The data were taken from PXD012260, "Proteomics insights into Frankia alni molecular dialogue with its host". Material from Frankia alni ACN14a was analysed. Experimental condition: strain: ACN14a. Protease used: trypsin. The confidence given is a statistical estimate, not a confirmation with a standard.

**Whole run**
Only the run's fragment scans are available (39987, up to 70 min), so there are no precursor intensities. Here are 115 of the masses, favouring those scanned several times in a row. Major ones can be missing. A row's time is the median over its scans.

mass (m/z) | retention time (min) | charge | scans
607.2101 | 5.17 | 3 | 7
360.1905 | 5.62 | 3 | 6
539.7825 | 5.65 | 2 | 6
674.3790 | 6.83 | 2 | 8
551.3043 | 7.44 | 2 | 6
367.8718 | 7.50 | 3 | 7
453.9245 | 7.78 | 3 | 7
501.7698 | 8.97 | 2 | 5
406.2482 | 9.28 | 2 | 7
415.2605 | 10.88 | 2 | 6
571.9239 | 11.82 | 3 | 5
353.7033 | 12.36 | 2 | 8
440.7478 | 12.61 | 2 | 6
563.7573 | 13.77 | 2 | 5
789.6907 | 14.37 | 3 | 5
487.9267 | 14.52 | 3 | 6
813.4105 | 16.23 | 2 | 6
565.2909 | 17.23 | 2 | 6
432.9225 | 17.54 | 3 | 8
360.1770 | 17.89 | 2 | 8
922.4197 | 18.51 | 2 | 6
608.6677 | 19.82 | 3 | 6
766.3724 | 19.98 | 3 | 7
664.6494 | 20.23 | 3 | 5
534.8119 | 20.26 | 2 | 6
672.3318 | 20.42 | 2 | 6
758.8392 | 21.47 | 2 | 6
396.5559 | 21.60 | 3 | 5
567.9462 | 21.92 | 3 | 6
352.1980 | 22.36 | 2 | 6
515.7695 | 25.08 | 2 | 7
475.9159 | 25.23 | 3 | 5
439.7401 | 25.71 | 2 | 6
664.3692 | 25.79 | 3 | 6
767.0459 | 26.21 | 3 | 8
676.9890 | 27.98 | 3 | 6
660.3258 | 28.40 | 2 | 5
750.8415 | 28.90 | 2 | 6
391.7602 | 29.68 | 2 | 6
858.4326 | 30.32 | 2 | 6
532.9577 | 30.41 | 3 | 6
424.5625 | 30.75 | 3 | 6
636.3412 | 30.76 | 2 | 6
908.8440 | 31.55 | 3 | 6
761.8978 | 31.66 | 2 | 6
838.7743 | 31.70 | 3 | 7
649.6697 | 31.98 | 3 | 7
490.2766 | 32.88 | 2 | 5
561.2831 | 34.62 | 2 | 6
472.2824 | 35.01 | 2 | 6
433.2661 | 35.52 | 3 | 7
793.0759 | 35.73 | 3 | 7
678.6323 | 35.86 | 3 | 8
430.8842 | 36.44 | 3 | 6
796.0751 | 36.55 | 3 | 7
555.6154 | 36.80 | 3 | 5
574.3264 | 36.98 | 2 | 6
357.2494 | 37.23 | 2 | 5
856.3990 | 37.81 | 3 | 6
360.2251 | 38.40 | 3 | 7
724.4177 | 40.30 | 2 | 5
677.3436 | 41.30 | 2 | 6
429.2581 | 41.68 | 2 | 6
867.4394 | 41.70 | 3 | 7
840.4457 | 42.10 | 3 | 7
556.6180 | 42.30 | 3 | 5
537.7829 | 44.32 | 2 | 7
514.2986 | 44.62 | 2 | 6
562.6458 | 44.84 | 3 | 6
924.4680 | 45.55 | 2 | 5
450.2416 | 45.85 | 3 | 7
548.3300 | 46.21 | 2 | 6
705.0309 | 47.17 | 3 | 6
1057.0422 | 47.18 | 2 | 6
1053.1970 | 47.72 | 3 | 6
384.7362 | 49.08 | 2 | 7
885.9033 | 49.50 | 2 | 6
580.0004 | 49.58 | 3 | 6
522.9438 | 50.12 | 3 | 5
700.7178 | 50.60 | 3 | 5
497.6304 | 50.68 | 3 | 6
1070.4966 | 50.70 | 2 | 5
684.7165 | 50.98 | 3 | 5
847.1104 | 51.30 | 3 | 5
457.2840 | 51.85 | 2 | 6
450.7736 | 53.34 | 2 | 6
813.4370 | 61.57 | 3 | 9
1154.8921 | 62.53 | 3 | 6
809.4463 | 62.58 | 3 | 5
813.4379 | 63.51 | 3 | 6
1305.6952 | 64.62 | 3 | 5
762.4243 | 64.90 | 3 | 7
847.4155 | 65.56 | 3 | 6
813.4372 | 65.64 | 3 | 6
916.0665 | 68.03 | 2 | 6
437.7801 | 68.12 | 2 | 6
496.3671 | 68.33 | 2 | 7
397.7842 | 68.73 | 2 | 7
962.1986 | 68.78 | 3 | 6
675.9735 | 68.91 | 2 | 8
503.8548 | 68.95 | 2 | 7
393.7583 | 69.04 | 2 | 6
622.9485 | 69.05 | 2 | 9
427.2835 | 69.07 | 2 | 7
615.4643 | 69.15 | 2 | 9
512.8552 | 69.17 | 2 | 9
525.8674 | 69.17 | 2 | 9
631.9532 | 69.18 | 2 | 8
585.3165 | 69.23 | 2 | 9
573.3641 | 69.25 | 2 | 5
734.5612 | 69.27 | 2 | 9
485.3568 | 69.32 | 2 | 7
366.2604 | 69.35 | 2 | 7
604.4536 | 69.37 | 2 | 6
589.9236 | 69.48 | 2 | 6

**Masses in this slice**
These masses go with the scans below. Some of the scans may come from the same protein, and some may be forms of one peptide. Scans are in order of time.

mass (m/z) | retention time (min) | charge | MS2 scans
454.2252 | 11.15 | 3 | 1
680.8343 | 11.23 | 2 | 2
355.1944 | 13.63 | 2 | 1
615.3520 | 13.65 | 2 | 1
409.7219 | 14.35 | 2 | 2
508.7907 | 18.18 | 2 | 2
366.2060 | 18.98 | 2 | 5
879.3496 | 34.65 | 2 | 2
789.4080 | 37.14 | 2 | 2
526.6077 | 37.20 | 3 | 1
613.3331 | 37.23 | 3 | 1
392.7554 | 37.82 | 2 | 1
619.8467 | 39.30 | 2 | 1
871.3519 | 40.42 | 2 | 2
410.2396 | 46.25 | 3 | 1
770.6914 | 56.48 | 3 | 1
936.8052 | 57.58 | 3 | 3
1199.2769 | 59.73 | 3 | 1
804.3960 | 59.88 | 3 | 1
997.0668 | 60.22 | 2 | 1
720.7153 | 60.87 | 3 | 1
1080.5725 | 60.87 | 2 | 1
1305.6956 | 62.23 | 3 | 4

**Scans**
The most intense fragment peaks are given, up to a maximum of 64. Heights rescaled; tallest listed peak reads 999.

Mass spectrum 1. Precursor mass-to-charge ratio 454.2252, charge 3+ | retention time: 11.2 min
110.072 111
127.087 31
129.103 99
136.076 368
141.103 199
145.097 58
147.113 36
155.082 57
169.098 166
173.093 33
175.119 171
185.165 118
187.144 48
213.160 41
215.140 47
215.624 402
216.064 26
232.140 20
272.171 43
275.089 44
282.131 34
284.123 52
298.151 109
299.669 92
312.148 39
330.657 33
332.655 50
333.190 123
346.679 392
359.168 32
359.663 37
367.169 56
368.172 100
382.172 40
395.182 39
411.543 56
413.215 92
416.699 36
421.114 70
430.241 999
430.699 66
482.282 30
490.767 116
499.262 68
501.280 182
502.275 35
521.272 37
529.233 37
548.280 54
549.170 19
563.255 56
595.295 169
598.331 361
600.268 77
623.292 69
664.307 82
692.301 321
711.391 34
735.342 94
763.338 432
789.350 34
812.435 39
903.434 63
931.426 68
Best candidate: YQRDEAPAPGTR, probability 99%
Protein: Oxidoreductase (FRAAL0954, Q0RS45)
Assignments: internal PG-CO 127.087; imm Y 136.076; internal AP-CO 141.103; internal PG 155.082; internal AP 169.098; y1 175.119; y4(2+) 215.624; b4(2+) 282.131; y6(2+) 299.669; y3 333.190; b6(2+) 382.172; y4-NH3 413.215; y4 430.241; b7(2+) 430.699; y5 501.280; internal QRDE 529.233; b4 563.255; y6 598.331; a5 664.307; b5 692.301; a6 735.342; b6 763.338; a8 903.434; b8 931.426

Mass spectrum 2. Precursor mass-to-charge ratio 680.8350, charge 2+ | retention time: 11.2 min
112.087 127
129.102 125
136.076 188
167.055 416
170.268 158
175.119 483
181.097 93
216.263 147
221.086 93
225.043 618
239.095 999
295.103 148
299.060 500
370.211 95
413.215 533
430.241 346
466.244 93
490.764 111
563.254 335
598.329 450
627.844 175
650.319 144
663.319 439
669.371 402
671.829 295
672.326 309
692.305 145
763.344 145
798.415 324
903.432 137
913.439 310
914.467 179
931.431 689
The same neutral mass as scan 1, at another charge and at about the same time. The peaks in common include scan 1's b4, b5, b6, b8, y1, y4 and y6.
Best candidate: YQRDEAPAPGTR, probability 99%
Protein: Oxidoreductase (FRAAL0954, Q0RS45)
Assignments: imm R-NH3 112.087; imm Y 136.076; y1 175.119; y4-NH3 413.215; y4 430.241; b4 563.254; y6 598.329; y7 669.371; p-H2O(2+) 671.829; p-NH3(2+) 672.326; b5 692.305; b6 763.344; y8 798.415; a8 903.432; y9 913.439; b8 931.431

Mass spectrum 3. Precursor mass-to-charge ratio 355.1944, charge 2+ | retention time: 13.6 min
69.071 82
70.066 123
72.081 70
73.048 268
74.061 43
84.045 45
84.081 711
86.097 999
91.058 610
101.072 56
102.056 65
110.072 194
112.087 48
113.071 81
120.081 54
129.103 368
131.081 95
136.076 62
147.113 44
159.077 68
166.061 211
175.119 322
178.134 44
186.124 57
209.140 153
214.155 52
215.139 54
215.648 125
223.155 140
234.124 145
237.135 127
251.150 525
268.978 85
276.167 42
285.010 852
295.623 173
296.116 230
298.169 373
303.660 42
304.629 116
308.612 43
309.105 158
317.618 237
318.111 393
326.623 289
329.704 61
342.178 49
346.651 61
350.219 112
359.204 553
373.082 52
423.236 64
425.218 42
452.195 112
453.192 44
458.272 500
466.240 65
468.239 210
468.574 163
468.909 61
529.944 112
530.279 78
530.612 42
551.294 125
Best candidate: no reliable match

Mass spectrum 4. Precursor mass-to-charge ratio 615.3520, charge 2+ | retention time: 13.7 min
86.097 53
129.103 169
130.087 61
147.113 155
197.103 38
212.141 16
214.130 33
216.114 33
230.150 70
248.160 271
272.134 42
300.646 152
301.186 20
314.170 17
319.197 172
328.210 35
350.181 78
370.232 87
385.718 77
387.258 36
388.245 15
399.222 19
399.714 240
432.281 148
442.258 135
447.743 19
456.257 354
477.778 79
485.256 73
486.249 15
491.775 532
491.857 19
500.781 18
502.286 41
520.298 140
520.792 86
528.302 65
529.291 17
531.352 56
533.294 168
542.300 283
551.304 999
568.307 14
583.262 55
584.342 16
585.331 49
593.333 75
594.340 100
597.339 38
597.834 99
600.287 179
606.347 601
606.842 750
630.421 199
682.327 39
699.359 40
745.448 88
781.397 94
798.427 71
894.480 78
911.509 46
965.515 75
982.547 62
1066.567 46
Best candidate: GRRDDVVLATK, probability 99%
Protein: Oxidoreductase (FRAAL0954, Q0RS45)
Assignments: imm L/I 86.097; y1-H2O 129.103; y1-NH3 130.087; y1 147.113; b2-NH3 197.103; b2 214.130; y2-H2O 230.150; y2 248.160; internal RD 272.134; b5(2+) 300.646; y3-H2O 301.186; internal DVV 314.170; y3 319.197; b6(2+) 350.181; b3 370.232; b7(2+) 399.714; y4 432.281; b8-NH3(2+) 447.743; b8(2+) 456.257; b4 485.256; b9(2+) 491.775; y5 531.352; b10-H2O(2+) 533.294; b10(2+) 542.300; b5-NH3 583.262; b5 600.287; p-H2O(2+) 606.347; p-NH3(2+) 606.842; y6 630.421; b6-NH3 682.327; b6 699.359; y7 745.448; b7-NH3 781.397; b7 798.427; b8-NH3 894.480; b8 911.509; b9-NH3 965.515; b9 982.547; b10-NH3 1066.567

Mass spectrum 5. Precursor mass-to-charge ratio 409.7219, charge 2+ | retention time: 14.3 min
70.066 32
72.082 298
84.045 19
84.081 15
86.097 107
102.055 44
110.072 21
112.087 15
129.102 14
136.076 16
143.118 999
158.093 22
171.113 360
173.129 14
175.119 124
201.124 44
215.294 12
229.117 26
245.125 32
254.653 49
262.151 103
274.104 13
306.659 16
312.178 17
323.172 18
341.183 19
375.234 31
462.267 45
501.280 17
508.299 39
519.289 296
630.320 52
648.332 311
Best candidate: AVEGSLSR, probability 99%
Protein: Oxidoreductase (FRAAL0954, Q0RS45)
Assignments: imm V 72.082; imm E-H2O 84.045; imm L/I 86.097; imm E 102.055; imm R-NH3 112.087; a2 143.118; y1-NH3 158.093; b2 171.113; internal SL-CO 173.129; y1 175.119; internal SL 201.124; internal VE 229.117; y2-NH3 245.125; y2 262.151; internal EGS 274.104; y3 375.234; y4 462.267; y5-H2O 501.280; y5 519.289; y6-H2O 630.320; y6 648.332

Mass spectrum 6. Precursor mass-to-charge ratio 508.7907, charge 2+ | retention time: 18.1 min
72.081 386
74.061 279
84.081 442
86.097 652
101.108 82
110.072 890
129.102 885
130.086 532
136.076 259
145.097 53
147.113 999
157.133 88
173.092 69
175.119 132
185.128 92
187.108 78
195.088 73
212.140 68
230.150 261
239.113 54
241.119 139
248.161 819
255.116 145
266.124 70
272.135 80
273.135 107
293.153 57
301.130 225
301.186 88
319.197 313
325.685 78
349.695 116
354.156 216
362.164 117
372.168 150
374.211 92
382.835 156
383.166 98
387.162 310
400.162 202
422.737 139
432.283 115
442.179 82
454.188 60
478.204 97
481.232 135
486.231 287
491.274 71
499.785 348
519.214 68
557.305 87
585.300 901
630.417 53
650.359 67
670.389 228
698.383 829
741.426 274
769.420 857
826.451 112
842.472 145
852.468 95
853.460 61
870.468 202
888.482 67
Against scan 4, this peptide measures about 213.12 Da lighter. Shared peaks include that scan's y1, y2, y3, y4 and y6. Moved by the same mass, divided by the ion's charge: that scan's b4 to 272.135 (b2 here), b5 to 387.162 (b3 here), b6 to 486.231 (b4 here), b7 to 585.300 (b5 here), b7(2+) to 293.153 (b5(2+) here).
Best candidate: RDDVVLATK, probability 99%
Protein: Oxidoreductase (FRAAL0954, Q0RS45)
Assignments: imm V 72.081; imm T 74.061; imm K-NH3 84.081; imm L/I 86.097; imm K 101.108; y1-H2O 129.102; y1-NH3 130.086; internal AT-CO 145.097; y1 147.113; internal LA-CO 157.133; internal AT 173.092; internal LA 185.128; y2-H2O 230.150; y2 248.161; b2 272.135; b5(2+) 293.153; y3-H2O 301.186; y3 319.197; b6(2+) 349.695; b3 387.162; y4 432.283; b4 486.231; p-H2O(2+) 499.785; a5 557.305; b5 585.300; y6 630.417; a6 670.389; b6 698.383; a7 741.426; b7 769.420; a8 842.472; b8 870.468

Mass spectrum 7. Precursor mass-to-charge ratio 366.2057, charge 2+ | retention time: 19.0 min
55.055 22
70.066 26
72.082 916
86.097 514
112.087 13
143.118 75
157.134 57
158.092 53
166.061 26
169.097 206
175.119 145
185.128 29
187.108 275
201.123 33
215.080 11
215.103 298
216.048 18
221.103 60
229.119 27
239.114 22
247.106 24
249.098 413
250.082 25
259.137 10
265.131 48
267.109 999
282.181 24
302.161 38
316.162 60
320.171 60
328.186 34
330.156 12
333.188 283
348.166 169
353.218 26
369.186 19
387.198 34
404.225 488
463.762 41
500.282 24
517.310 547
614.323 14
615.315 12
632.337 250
Best candidate: VDLAGTR, probability 99%
Protein: Oxidoreductase (FRAAL0954, Q0RS45)
Assignments: imm V 72.082; imm L/I 86.097; imm R-NH3 112.087; internal LA-CO 157.134; y1-NH3 158.092; y1 175.119; internal LA 185.128; a2 187.108; internal DL-CO 201.123; b2 215.103; internal DL 229.119; y2-NH3 259.137; y3-NH3 316.162; b3 328.186; y3 333.188; y4-NH3 387.198; y4 404.225; y5-NH3 500.282; y5 517.310; y6-H2O 614.323; y6-NH3 615.315; y6 632.337

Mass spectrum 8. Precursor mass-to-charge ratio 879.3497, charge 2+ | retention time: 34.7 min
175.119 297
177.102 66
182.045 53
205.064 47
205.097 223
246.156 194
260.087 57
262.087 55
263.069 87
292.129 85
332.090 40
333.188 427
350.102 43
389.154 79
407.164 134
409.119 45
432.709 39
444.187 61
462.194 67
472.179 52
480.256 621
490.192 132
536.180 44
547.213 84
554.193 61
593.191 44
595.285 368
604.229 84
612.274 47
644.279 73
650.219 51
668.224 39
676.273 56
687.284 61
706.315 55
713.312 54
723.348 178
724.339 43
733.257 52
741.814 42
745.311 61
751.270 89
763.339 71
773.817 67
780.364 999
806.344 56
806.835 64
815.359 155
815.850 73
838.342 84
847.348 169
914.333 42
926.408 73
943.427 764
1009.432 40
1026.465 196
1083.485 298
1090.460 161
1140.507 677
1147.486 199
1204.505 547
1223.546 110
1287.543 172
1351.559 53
Best candidate: FGSDM(+15.99)GGM(+15.99)YGQDFSAR, probability 99%
Protein: Oxidoreductase (FRAAL0954, Q0RS45)
Assignments: y1 175.119; a2 177.102; internal M(+15.99)G 205.064; b2 205.097; y2 246.156; internal GSD 260.087; internal M(+15.99)GG 262.087; internal DM(+15.99) 263.069; b3 292.129; internal SDM(+15.99)-H2O 332.090; y3 333.188; internal SDM(+15.99) 350.102; internal M(+15.99)GGM(+15.99) 409.119; y4 480.256; b5-CH4SO 490.192; b5-H2O 536.180; b6-CH4SO 547.213; b5 554.193; y5 595.285; y12-CH4SO(2+) 644.279; b7-H2O 650.219; y12(2+) 676.273; y6-NH3 706.315; y6 723.348; b8-CH4SO 751.270; y7-NH3 763.339; y7 780.364; p-CH4SO(2+) 847.348; b9-CH4SO 914.333; y8-NH3 926.408; y8 943.427; y9-CH4SO 1026.465; y10-CH4SO 1083.485; y9 1090.460; y11-CH4SO 1140.507; y10 1147.486; y11 1204.505; y12-CH4SO 1287.543

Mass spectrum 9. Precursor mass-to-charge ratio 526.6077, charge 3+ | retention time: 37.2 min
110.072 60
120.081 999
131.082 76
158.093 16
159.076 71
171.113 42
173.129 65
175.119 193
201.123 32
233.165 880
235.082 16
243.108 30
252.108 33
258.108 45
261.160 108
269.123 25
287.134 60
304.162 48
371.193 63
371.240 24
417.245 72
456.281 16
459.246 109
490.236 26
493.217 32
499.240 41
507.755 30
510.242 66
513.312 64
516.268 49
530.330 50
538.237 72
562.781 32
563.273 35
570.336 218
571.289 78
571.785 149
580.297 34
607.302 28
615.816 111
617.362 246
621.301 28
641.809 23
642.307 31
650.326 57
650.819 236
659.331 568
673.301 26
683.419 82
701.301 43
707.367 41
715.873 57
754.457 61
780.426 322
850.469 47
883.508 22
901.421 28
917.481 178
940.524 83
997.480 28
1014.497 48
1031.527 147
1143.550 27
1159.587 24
Best candidate: FISAQNHYSLLER, probability 99%
Protein: Oxidoreductase (FRAAL0954, Q0RS45)
Assignments: imm H 110.072; imm F 120.081; internal SA-CO 131.082; y1-NH3 158.093; internal SA 159.076; internal IS-CO 173.129; y1 175.119; internal IS 201.123; a2 233.165; internal QN 243.108; internal NH 252.108; b2 261.160; y2-NH3 287.134; y2 304.162; y3 417.245; y7(2+) 459.246; y8-NH3(2+) 507.755; y8(2+) 516.268; y4 530.330; y9-H2O(2+) 571.289; y9-NH3(2+) 571.785; y9(2+) 580.297; y10-NH3(2+) 607.302; y10(2+) 615.816; y5 617.362; y11-H2O(2+) 650.326; y11-NH3(2+) 650.819; y11(2+) 659.331; y12-NH3(2+) 707.367; y12(2+) 715.873; y6 780.426; y7 917.481; y8-NH3 1014.497; y8 1031.527; b10-H2O 1143.550; y9 1159.587

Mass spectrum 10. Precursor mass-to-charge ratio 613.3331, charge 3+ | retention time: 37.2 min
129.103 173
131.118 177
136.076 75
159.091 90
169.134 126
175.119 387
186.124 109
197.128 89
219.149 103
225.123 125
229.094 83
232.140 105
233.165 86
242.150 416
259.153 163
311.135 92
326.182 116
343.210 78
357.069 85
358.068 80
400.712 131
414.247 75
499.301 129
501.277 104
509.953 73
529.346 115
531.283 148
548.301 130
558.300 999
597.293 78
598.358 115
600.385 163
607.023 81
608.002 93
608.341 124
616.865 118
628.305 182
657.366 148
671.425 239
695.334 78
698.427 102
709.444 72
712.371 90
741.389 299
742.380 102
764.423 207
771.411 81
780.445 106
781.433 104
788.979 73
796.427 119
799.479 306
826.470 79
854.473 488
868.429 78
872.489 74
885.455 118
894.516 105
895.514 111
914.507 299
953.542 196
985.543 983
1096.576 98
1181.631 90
Best candidate: AGERVDILVNNVGSAPAR, probability 99%
Protein: 3-oxoacyl-[acyl-carrier-protein] reductase (fabG, Q0RS00)
Assignments: y1 175.119; y3-NH3 326.182; y3 343.210; y4 414.247; y5 501.277; y6 558.300; b6 628.305; y7 657.366; b7 741.389; y8 771.411; b8 854.473; y9-NH3 868.429; y9 885.455; b9 953.542; b11 1181.631

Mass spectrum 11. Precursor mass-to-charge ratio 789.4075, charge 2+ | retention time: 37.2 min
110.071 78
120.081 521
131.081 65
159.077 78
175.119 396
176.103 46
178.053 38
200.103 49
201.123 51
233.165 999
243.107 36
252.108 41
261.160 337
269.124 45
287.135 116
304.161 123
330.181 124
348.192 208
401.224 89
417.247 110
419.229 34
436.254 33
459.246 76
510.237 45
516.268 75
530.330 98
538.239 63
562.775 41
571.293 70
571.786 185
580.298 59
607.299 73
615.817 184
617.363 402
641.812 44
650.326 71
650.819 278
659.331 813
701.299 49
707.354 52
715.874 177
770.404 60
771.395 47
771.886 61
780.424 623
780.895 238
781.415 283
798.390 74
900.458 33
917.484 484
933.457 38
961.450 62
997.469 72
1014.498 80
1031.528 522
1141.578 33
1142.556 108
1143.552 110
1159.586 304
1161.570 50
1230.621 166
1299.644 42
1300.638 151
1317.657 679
Same neutral mass as scan 9, in a different charge state and at about the same time. Shared peaks include that scan's y7(2+), y8, y8(2+), y9, y9(2+), y10(2+), y11(2+) and y12(2+).
Best candidate: FISAQNHYSLLER, probability 99%
Protein: Oxidoreductase (FRAAL0954, Q0RS45)
Assignments: imm H 110.071; imm F 120.081; internal SA-CO 131.081; internal SA 159.077; y1 175.119; internal AQ 200.103; internal IS 201.123; a2 233.165; internal QN 243.107; internal NH 252.108; b2 261.160; y2-NH3 287.135; y2 304.161; b3-H2O 330.181; b3 348.192; y3 417.247; b4 419.229; y7(2+) 459.246; y8(2+) 516.268; y4 530.330; y9-H2O(2+) 571.293; y9-NH3(2+) 571.786; y9(2+) 580.298; y10-NH3(2+) 607.299; y10(2+) 615.817; y5 617.363; y11-H2O(2+) 650.326; y11-NH3(2+) 650.819; y11(2+) 659.331; y12-NH3(2+) 707.354; y12(2+) 715.874; y6 780.424; p-NH3(2+) 780.895; b7 798.390; y7-NH3 900.458; y7 917.484; a8 933.457; b8 961.450; y8-NH3 1014.498; y8 1031.528; y9-H2O 1141.578; y9-NH3 1142.556; b10-H2O 1143.552; y9 1159.586; b10 1161.570; y10 1230.621; y11-H2O 1299.644; y11-NH3 1300.638; y11 1317.657

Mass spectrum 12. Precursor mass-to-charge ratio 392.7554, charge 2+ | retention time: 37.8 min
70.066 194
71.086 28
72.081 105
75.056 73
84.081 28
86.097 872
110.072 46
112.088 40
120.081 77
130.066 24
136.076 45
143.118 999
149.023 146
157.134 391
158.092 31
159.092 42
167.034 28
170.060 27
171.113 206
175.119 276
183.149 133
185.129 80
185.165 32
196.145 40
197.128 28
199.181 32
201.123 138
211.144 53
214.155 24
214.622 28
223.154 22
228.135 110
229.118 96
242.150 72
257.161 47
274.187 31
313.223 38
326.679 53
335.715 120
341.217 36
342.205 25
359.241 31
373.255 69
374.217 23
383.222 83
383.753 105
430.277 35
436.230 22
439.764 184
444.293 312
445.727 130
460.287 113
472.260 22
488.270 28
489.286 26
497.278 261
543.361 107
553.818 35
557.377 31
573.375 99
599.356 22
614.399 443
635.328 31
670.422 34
Best candidate: GIGLAVVR, probability 99%
Protein: 3-oxoacyl-[acyl-carrier-protein] reductase (fabG, Q0RS00)
Assignments: imm V 72.081; imm L/I 86.097; imm R-NH3 112.088; a2 143.118; internal LA-CO 157.134; y1-NH3 158.092; b2 171.113; y1 175.119; internal LA 185.129; b3 228.135; internal GLA 242.150; y2-NH3 257.161; y2 274.187; a4 313.223; b4 341.217; y3 373.255; p-H2O(2+) 383.753; y4 444.293; y5 557.377; y6 614.399

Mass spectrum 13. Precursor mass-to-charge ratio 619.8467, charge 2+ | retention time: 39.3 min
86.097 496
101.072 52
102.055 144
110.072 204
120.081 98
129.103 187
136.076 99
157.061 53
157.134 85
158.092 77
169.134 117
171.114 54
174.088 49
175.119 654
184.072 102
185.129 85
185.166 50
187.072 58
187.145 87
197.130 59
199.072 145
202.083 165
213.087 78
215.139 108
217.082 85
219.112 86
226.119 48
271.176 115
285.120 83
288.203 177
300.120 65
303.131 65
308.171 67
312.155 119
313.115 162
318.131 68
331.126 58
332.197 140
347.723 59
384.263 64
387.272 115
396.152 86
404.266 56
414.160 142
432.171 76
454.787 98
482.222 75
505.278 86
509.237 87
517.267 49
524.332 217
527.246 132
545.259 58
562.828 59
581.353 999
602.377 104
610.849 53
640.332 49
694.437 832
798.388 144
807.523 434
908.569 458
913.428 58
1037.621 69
Best candidate: GGSETLLGHVLR, probability 99%
Protein: Oxidoreductase (FRAAL0954, Q0RS45)
Assignments: imm L/I 86.097; imm E 102.055; imm H 110.072; y1-NH3 158.092; internal LG 171.114; a3 174.088; y1 175.119; b3-H2O 184.072; internal TL-CO 187.145; internal TL-H2O 197.130; internal SE-H2O 199.072; b3 202.083; internal TL 215.139; internal SE 217.082; y2-NH3 271.176; y2 288.203; internal SET-H2O 300.120; a4 303.131; internal LGH 308.171; b4-H2O 313.115; internal SET 318.131; b4 331.126; y6(2+) 347.723; y3 387.272; y7(2+) 404.266; b5-H2O 414.160; b5 432.171; y8(2+) 454.787; a6 517.267; y4 524.332; b6-H2O 527.246; b6 545.259; y10(2+) 562.828; y5 581.353; p-H2O(2+) 610.849; b7-H2O 640.332; y6 694.437; y7 807.523; y8 908.569; y9 1037.621

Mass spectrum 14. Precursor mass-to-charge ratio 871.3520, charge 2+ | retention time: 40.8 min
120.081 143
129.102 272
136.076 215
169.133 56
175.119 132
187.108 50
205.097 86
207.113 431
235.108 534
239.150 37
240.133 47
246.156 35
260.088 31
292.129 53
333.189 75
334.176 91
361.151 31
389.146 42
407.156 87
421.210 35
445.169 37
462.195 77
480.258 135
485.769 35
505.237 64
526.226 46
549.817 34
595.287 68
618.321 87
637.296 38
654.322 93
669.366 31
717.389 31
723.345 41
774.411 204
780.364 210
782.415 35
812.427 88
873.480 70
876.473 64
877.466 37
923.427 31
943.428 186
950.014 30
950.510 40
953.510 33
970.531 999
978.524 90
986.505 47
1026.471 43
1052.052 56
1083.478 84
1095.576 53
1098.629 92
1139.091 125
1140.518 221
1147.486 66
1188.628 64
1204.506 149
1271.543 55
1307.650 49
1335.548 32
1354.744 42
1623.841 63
Compared with scan 8, this peptide measures about 16.00 Da lighter. Recurring here: scan 8's y3, y4, y5, y6, y7, y8, y10 and y11.
Best candidate: FGSDMGGM(+15.99)YGQDFSAR, probability 99%
Protein: Oxidoreductase (FRAAL0954, Q0RS45)
Assignments: imm F 120.081; imm Y 136.076; y1 175.119; b2 205.097; y2 246.156; internal GSD 260.088; b3 292.129; y3 333.189; b4-H2O 389.146; b4 407.156; y4 480.258; y5 595.287; y6 723.345; y7 780.364; y8 943.428; y9-CH4SO 1026.471; y10 1147.486; y11 1204.506; y12-CH4SO 1271.543; y12 1335.548
Likely also present: AYVSSFGFKGPDQQKPVGVLSGGER (3+, m/z 870.78): b2 235.108; b3 334.176; b4 421.210; y5 505.237; y6 618.321; y7 717.389; y8 774.411; y9 873.480; y10 970.531; y11 1098.629; y13 1354.744; y16 1623.841

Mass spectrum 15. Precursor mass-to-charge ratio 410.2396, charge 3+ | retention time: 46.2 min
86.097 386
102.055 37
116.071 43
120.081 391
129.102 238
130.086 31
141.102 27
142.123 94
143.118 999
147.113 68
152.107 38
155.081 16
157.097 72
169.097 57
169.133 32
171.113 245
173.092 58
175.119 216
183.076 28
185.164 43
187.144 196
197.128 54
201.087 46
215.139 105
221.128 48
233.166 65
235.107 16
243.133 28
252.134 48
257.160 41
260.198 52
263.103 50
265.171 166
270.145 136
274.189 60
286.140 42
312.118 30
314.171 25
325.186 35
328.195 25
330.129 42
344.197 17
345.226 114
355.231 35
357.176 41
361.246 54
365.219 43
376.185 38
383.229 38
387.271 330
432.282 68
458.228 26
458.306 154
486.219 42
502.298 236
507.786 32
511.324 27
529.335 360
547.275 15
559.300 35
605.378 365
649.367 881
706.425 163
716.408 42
Best candidate: GVEAELVPATLK via the M+2 peak, probability 99%
Protein: Oxidoreductase (FRAAL0954, Q0RS45)
Assignments: imm L/I 86.097; imm E 102.055; a2 129.102; y1-NH3 130.086; y1 147.113; b2 157.097; internal PAT-H2O 252.134; y2 260.198; y5(2+) 265.171; internal PAT 270.145; b3 286.140; internal EAE-H2O 312.118; internal AEL 314.171; internal EAE 330.129; b4 357.176; y3 361.246; internal PATL 383.229; y4 432.282; a5 458.228; b5 486.219; y5-H2O 511.324; y5 529.335

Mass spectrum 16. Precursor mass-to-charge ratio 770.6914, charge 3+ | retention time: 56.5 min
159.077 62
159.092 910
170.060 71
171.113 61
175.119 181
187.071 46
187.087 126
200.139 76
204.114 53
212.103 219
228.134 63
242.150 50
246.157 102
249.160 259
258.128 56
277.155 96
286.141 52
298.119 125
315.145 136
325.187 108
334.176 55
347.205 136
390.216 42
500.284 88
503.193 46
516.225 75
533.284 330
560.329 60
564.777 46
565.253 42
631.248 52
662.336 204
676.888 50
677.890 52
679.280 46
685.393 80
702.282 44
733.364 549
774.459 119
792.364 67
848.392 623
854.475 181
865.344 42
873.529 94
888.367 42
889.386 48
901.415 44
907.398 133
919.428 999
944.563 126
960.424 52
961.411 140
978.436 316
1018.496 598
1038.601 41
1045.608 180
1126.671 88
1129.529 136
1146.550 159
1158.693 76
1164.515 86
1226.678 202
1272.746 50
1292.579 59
Best candidate: YIGAC(+57.02)NLDAWQVADAEWTAR, probability 99%
Protein: Oxidoreductase (FRAAL0954, Q0RS45)
Assignments: internal DA-CO 159.077; imm W 159.092; y1 175.119; internal DA 187.071; internal NL-CO 200.139; internal NL 228.134; internal IGA 242.150; y2 246.157; a2 249.160; b2 277.155; internal VAD 286.141; internal WQ 315.145; b3 334.176; y3 347.205; internal C(+57.02)NLD 503.193; y4 533.284; y10-H2O(2+) 564.777; y6 733.364; b7 792.364; y7 848.392; b8-H2O 889.386; y8-H2O 901.415; b8 907.398; y8 919.428; b9-H2O 960.424; b9-NH3 961.411; b9 978.436; y9 1018.496; y10-NH3 1129.529; y10 1146.550; b10 1164.515; b11 1292.579
Likely also present: VAPNLTAVTIGLGWK (2+, m/z 770.45): b2 171.113; y3 390.216; y9 944.563; y10 1045.608; y11 1158.693

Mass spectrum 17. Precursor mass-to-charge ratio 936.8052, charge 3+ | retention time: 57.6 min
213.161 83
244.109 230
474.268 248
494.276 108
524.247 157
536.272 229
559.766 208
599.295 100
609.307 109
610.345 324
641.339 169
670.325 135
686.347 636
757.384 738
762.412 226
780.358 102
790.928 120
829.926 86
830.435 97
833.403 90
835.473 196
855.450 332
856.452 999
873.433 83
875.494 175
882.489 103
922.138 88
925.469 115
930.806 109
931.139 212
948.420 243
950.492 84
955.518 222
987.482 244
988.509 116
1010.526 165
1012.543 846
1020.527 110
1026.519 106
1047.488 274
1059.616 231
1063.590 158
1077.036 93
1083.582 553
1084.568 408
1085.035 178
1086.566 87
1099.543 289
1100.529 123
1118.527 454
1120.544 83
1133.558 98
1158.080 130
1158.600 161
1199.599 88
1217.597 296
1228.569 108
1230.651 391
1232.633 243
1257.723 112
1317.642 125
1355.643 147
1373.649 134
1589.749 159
Best candidate: LAGRQDELTDEVFDRIDVLETFAR, probability 90%
Protein: Oxidoreductase (FRAAL0954, Q0RS45)
Assignments: y4 494.276; y10(2+) 610.345; b6 641.339; y13(2+) 790.928; y7 835.473; y14(2+) 855.450; b15(2+) 873.433; p-H2O(3+) 930.806; p-NH3(3+) 931.139; y8 950.492; b17(2+) 987.482; y9 1063.590; y18(2+) 1084.568; b19-NH3(2+) 1085.035; b10 1099.543; y19-NH3(2+) 1133.558; b20(2+) 1158.080; b21-H2O(2+) 1199.599; b11 1228.569; b23(2+) 1317.642; b14 1589.749
Likely also present: AFAHTAAYDVAVSSWFAGVVAPDEVAR (3+, m/z 936.46): y4 474.268; b6 599.295; y6 686.347; y7 757.384; b8 833.403; y8 856.452; b9 948.420; y9 955.518; y10 1012.543; b10 1047.488; y11 1083.582; b11 1118.527; b12 1217.597; y12 1230.651

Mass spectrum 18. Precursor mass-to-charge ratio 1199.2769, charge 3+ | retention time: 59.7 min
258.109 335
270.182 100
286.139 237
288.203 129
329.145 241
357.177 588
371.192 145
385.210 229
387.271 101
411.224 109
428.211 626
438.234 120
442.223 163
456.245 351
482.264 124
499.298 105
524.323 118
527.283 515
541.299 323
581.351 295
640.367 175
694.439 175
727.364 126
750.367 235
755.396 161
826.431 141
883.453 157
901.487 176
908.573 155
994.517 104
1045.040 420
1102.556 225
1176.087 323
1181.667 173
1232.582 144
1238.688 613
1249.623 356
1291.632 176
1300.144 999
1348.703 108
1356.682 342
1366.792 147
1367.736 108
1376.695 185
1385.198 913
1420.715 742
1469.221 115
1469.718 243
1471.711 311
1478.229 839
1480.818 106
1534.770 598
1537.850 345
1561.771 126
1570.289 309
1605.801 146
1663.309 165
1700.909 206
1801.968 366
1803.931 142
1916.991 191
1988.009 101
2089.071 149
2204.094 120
Best candidate: AVVDAALDAGITFFDTADTYGNKGGSETLLGHVLR via the M+1 peak, probability 99%
Protein: Oxidoreductase (FRAAL0954, Q0RS45)
Assignments: internal DAA 258.109; b3 270.182; internal VDA 286.139; y2 288.203; internal VDAA 357.177; internal DAAL 371.192; b4 385.210; y3 387.271; b5-H2O 438.234; b5 456.245; b6 527.283; y5 581.351; b7 640.367; y6 694.439; b8 755.396; b9 826.431; b10 883.453; y17(2+) 901.487; y8 908.573; y19(2+) 994.517; y20(2+) 1045.040; y21(2+) 1102.556; y22(2+) 1176.087; y11 1181.667; y12 1238.688; y23(2+) 1249.623; y24-NH3(2+) 1291.632; y24(2+) 1300.144; y25(2+) 1356.682; y13 1366.792; y26-NH3(2+) 1376.695; y26(2+) 1385.198; y27(2+) 1420.715; y28-H2O(2+) 1469.221; y28-NH3(2+) 1469.718; y28(2+) 1478.229; y14 1480.818; y29(2+) 1534.770; y15 1537.850; y30-NH3(2+) 1561.771; y30(2+) 1570.289; y31(2+) 1605.801; y32(2+) 1663.309; y16 1700.909; y17 1801.968; y18 1916.991; y19 1988.009; y20 2089.071; y21 2204.094

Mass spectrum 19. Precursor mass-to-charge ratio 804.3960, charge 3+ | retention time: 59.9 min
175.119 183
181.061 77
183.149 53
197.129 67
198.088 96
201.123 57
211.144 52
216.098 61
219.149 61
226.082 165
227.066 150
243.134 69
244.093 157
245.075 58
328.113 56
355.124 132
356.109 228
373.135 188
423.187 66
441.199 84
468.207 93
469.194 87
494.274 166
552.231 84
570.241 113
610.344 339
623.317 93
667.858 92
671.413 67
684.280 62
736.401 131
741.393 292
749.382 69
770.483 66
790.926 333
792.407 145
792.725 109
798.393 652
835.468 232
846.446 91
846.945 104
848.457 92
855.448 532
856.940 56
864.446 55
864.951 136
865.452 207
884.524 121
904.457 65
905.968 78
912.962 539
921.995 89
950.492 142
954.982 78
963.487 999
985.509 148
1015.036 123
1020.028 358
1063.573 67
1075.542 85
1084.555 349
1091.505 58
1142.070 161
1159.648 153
Relative to scan 17, the neutral mass is about 397.23 Da lighter. Recurring here: that scan's y4, y7, y8, y9, y10(2+), y13(2+), y14(2+) and y18(2+).
Best candidate: QDELTDEVFDRIDVLETFAR, probability 99%
Protein: Oxidoreductase (FRAAL0954, Q0RS45)
Assignments: y1 175.119; a2 216.098; b2-H2O 226.082; b2-NH3 227.066; internal EL 243.134; b2 244.093; internal DE 245.075; b3-H2O 355.124; b3-NH3 356.109; b3 373.135; b4-H2O 468.207; b4-NH3 469.194; y4 494.274; b5-NH3 570.241; y10(2+) 610.344; y5 623.317; y11(2+) 667.858; b6-H2O 684.280; y6 736.401; y12(2+) 741.393; y13(2+) 790.926; p-H2O(3+) 798.393; y7 835.468; y14-H2O(2+) 846.446; y14-H2O(2+) iso1 846.945; y14(2+) 855.448; y15-NH3(2+) 904.457; y15(2+) 912.962; y8 950.492; y16(2+) 963.487; y17(2+) 1020.028; y9 1063.573; y18-H2O(2+) 1075.542; y18(2+) 1084.555; y19(2+) 1142.070

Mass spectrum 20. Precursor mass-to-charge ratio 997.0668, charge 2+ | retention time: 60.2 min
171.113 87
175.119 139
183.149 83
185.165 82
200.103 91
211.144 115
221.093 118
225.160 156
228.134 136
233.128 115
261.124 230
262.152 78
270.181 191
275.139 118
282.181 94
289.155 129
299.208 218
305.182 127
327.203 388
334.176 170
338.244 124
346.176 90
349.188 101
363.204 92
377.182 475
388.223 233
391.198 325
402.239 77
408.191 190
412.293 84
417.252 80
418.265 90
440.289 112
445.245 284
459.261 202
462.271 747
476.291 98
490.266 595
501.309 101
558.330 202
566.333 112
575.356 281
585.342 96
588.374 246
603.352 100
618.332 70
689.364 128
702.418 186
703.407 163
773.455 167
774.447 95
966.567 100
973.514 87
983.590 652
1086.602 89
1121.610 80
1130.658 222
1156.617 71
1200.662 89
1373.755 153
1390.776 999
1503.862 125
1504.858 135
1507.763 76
Best candidate: YGIGVIPYFPLANGLLTGK, probability 90%
Protein: Oxidoreductase (FRAAL0954, Q0RS45)
Assignments: b2 221.093; internal GIG 228.134; internal IGV 270.181; internal PLA 282.181; y3 305.182; internal GIGV 327.203; b3 334.176; a4 363.204; b4 391.198; internal PYF 408.191; y4 418.265; a5 462.271; b5 490.266; internal PLANGL 566.333; a6 575.356; b6-H2O 585.342; y6 588.374; b6 603.352; internal PYFPL 618.332; internal PYFPLA 689.364; y7 702.418; y8 773.455; y10-NH3 966.567; y10 983.590; y11 1130.658; y13-NH3 1373.755; y13 1390.776; y14 1503.862; y14 iso1 1504.858

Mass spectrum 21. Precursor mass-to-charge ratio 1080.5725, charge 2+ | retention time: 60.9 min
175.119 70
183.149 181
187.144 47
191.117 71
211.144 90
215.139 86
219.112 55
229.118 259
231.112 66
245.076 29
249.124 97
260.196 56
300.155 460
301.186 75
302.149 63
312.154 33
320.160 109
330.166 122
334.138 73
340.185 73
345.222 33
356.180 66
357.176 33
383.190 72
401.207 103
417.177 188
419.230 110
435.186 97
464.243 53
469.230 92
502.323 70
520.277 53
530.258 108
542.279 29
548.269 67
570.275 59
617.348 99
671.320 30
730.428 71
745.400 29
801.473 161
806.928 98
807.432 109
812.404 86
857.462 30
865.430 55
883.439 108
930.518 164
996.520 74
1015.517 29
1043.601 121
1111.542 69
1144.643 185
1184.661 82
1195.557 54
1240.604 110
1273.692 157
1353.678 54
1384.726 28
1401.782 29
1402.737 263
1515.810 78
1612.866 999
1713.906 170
Best candidate: LDAFTPIEETLEALDEILK, probability 99%
Protein: Oxidoreductase (FRAAL0954, Q0RS45)
Assignments: internal PI-CO 183.149; internal TL-CO 187.144; internal AF-CO 191.117; internal PI 211.144; internal TL 215.139; internal AF 219.112; b2 229.118; internal FT-H2O 231.112; internal DE 245.076; internal FT 249.124; y2 260.196; b3 300.155; internal AFT-H2O 302.149; internal AFT 320.160; internal DAF 334.138; internal PIE 340.185; internal DAFT 435.186; internal PIEE 469.230; y4 502.323; a5 520.277; b5-H2O 530.258; b5 548.269; internal PIEET 570.275; y5 617.348; y6 730.428; y7 801.473; y14(2+) 806.928; y14(2+) iso1 807.432; y15(2+) 857.462; y8 930.518; y18-NH3(2+) 1015.517; y9 1043.601; y10 1144.643; y11 1273.692; y12-H2O 1384.726; y12 1402.737; y13 1515.810; y14 1612.866; y15 1713.906

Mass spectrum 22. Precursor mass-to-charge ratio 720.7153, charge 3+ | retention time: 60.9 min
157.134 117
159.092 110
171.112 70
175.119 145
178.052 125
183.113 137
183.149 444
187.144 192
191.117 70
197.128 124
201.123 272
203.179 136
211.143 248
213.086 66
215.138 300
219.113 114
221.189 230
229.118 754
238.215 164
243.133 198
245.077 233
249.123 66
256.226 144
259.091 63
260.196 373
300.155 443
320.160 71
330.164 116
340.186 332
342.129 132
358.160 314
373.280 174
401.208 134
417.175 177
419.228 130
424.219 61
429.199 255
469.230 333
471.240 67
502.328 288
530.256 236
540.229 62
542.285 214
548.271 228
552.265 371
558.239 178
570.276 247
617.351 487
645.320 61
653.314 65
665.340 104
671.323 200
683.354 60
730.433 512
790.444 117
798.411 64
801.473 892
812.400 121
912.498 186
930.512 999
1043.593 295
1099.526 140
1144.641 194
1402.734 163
Same neutral mass as scan 21, in a different charge state and at about the same time. Shared peaks include scan 21's y4, y5, y6, y7, y8, y9, y10 and y12.
Best candidate: LDAFTPIEETLEALDEILK, probability 99%
Protein: Oxidoreductase (FRAAL0954, Q0RS45)
Assignments: internal PI-CO 183.149; y3(2+) 187.144; internal AF-CO 191.117; internal TL-H2O 197.128; a2 201.123; internal PI 211.143; internal TL 215.138; internal AF 219.113; b2 229.118; internal IE 243.133; internal DE 245.077; internal FT 249.123; internal EE 259.091; y2 260.196; b3 300.155; internal AFT 320.160; internal PIE 340.186; internal LDE 358.160; y3 373.280; internal EALD 429.199; internal PIEE 469.230; internal LDEI 471.240; y4 502.328; b5-H2O 530.256; b5 548.271; internal PIEET 570.276; y5 617.351; b6 645.320; y6 730.433; y7 801.473; y8-H2O 912.498; y8 930.512; y9 1043.593; b10-H2O 1099.526; y10 1144.641; y12 1402.734

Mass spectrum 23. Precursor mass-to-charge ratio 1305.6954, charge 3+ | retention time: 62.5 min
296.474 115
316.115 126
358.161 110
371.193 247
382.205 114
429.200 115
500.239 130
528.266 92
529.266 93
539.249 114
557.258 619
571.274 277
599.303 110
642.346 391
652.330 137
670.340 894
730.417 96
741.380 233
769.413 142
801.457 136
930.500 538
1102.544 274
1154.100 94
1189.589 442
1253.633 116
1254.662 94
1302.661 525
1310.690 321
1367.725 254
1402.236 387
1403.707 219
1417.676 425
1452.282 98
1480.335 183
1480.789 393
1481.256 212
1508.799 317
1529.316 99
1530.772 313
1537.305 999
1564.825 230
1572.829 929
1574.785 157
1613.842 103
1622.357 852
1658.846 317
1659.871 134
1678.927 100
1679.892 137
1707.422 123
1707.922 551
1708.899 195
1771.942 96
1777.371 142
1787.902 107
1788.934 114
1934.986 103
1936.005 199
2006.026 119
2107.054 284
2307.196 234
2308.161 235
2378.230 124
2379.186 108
Best candidate: unassigned

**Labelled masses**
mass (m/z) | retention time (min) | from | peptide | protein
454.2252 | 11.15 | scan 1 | YQRDEAPAPGTR | Oxidoreductase (Q0RS45)
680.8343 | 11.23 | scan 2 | YQRDEAPAPGTR | Oxidoreductase (Q0RS45)
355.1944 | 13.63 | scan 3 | not assigned | -
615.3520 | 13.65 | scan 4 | GRRDDVVLATK | Oxidoreductase (Q0RS45)
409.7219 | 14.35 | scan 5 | AVEGSLSR | Oxidoreductase (Q0RS45)
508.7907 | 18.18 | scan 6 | RDDVVLATK | Oxidoreductase (Q0RS45)
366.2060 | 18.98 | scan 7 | VDLAGTR | Oxidoreductase (Q0RS45)
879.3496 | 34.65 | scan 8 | FGSDM(+15.99)GGM(+15.99)YGQDFSAR | Oxidoreductase (Q0RS45)
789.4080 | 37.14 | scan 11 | FISAQNHYSLLER | Oxidoreductase (Q0RS45)
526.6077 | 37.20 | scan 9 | FISAQNHYSLLER | Oxidoreductase (Q0RS45)
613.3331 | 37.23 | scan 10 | AGERVDILVNNVGSAPAR | fabG
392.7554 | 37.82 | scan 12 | GIGLAVVR | fabG
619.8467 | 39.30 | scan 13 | GGSETLLGHVLR | Oxidoreductase (Q0RS45)
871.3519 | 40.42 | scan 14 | FGSDMGGM(+15.99)YGQDFSAR | Oxidoreductase (Q0RS45)
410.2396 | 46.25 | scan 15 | GVEAELVPATLK via the M+2 peak | Oxidoreductase (Q0RS45)
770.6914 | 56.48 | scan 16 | YIGAC(+57.02)NLDAWQVADAEWTAR | Oxidoreductase (Q0RS45)
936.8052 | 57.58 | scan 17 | LAGRQDELTDEVFDRIDVLETFAR | Oxidoreductase (Q0RS45)
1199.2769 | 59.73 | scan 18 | AVVDAALDAGITFFDTADTYGNKGGSETLLGHVLR via the M+1 peak | Oxidoreductase (Q0RS45)
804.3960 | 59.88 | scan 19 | QDELTDEVFDRIDVLETFAR | Oxidoreductase (Q0RS45)
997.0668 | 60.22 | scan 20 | YGIGVIPYFPLANGLLTGK | Oxidoreductase (Q0RS45)
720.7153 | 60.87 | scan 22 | LDAFTPIEETLEALDEILK | Oxidoreductase (Q0RS45)
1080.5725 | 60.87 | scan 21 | LDAFTPIEETLEALDEILK | Oxidoreductase (Q0RS45)
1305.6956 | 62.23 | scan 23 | not assigned | -

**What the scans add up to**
- Scans 1, 2, 4, 5, 6, 7, 8, 9, 11, 13, 14, 15, 16, 17, 18, 19, 20, 21 and 22: 15 peptides of Oxidoreductase (FRAAL0954, Q0RS45). These scans cover residues 51-119, 128-135, 149-167, 173-192 and 199-278 of its 342 residues.
- Scans 10 and 12: 2 peptides of 3-oxoacyl-[acyl-carrier-protein] reductase (fabG, Q0RS00). These scans cover residues 18-25 and 74-91 of its 259 residues.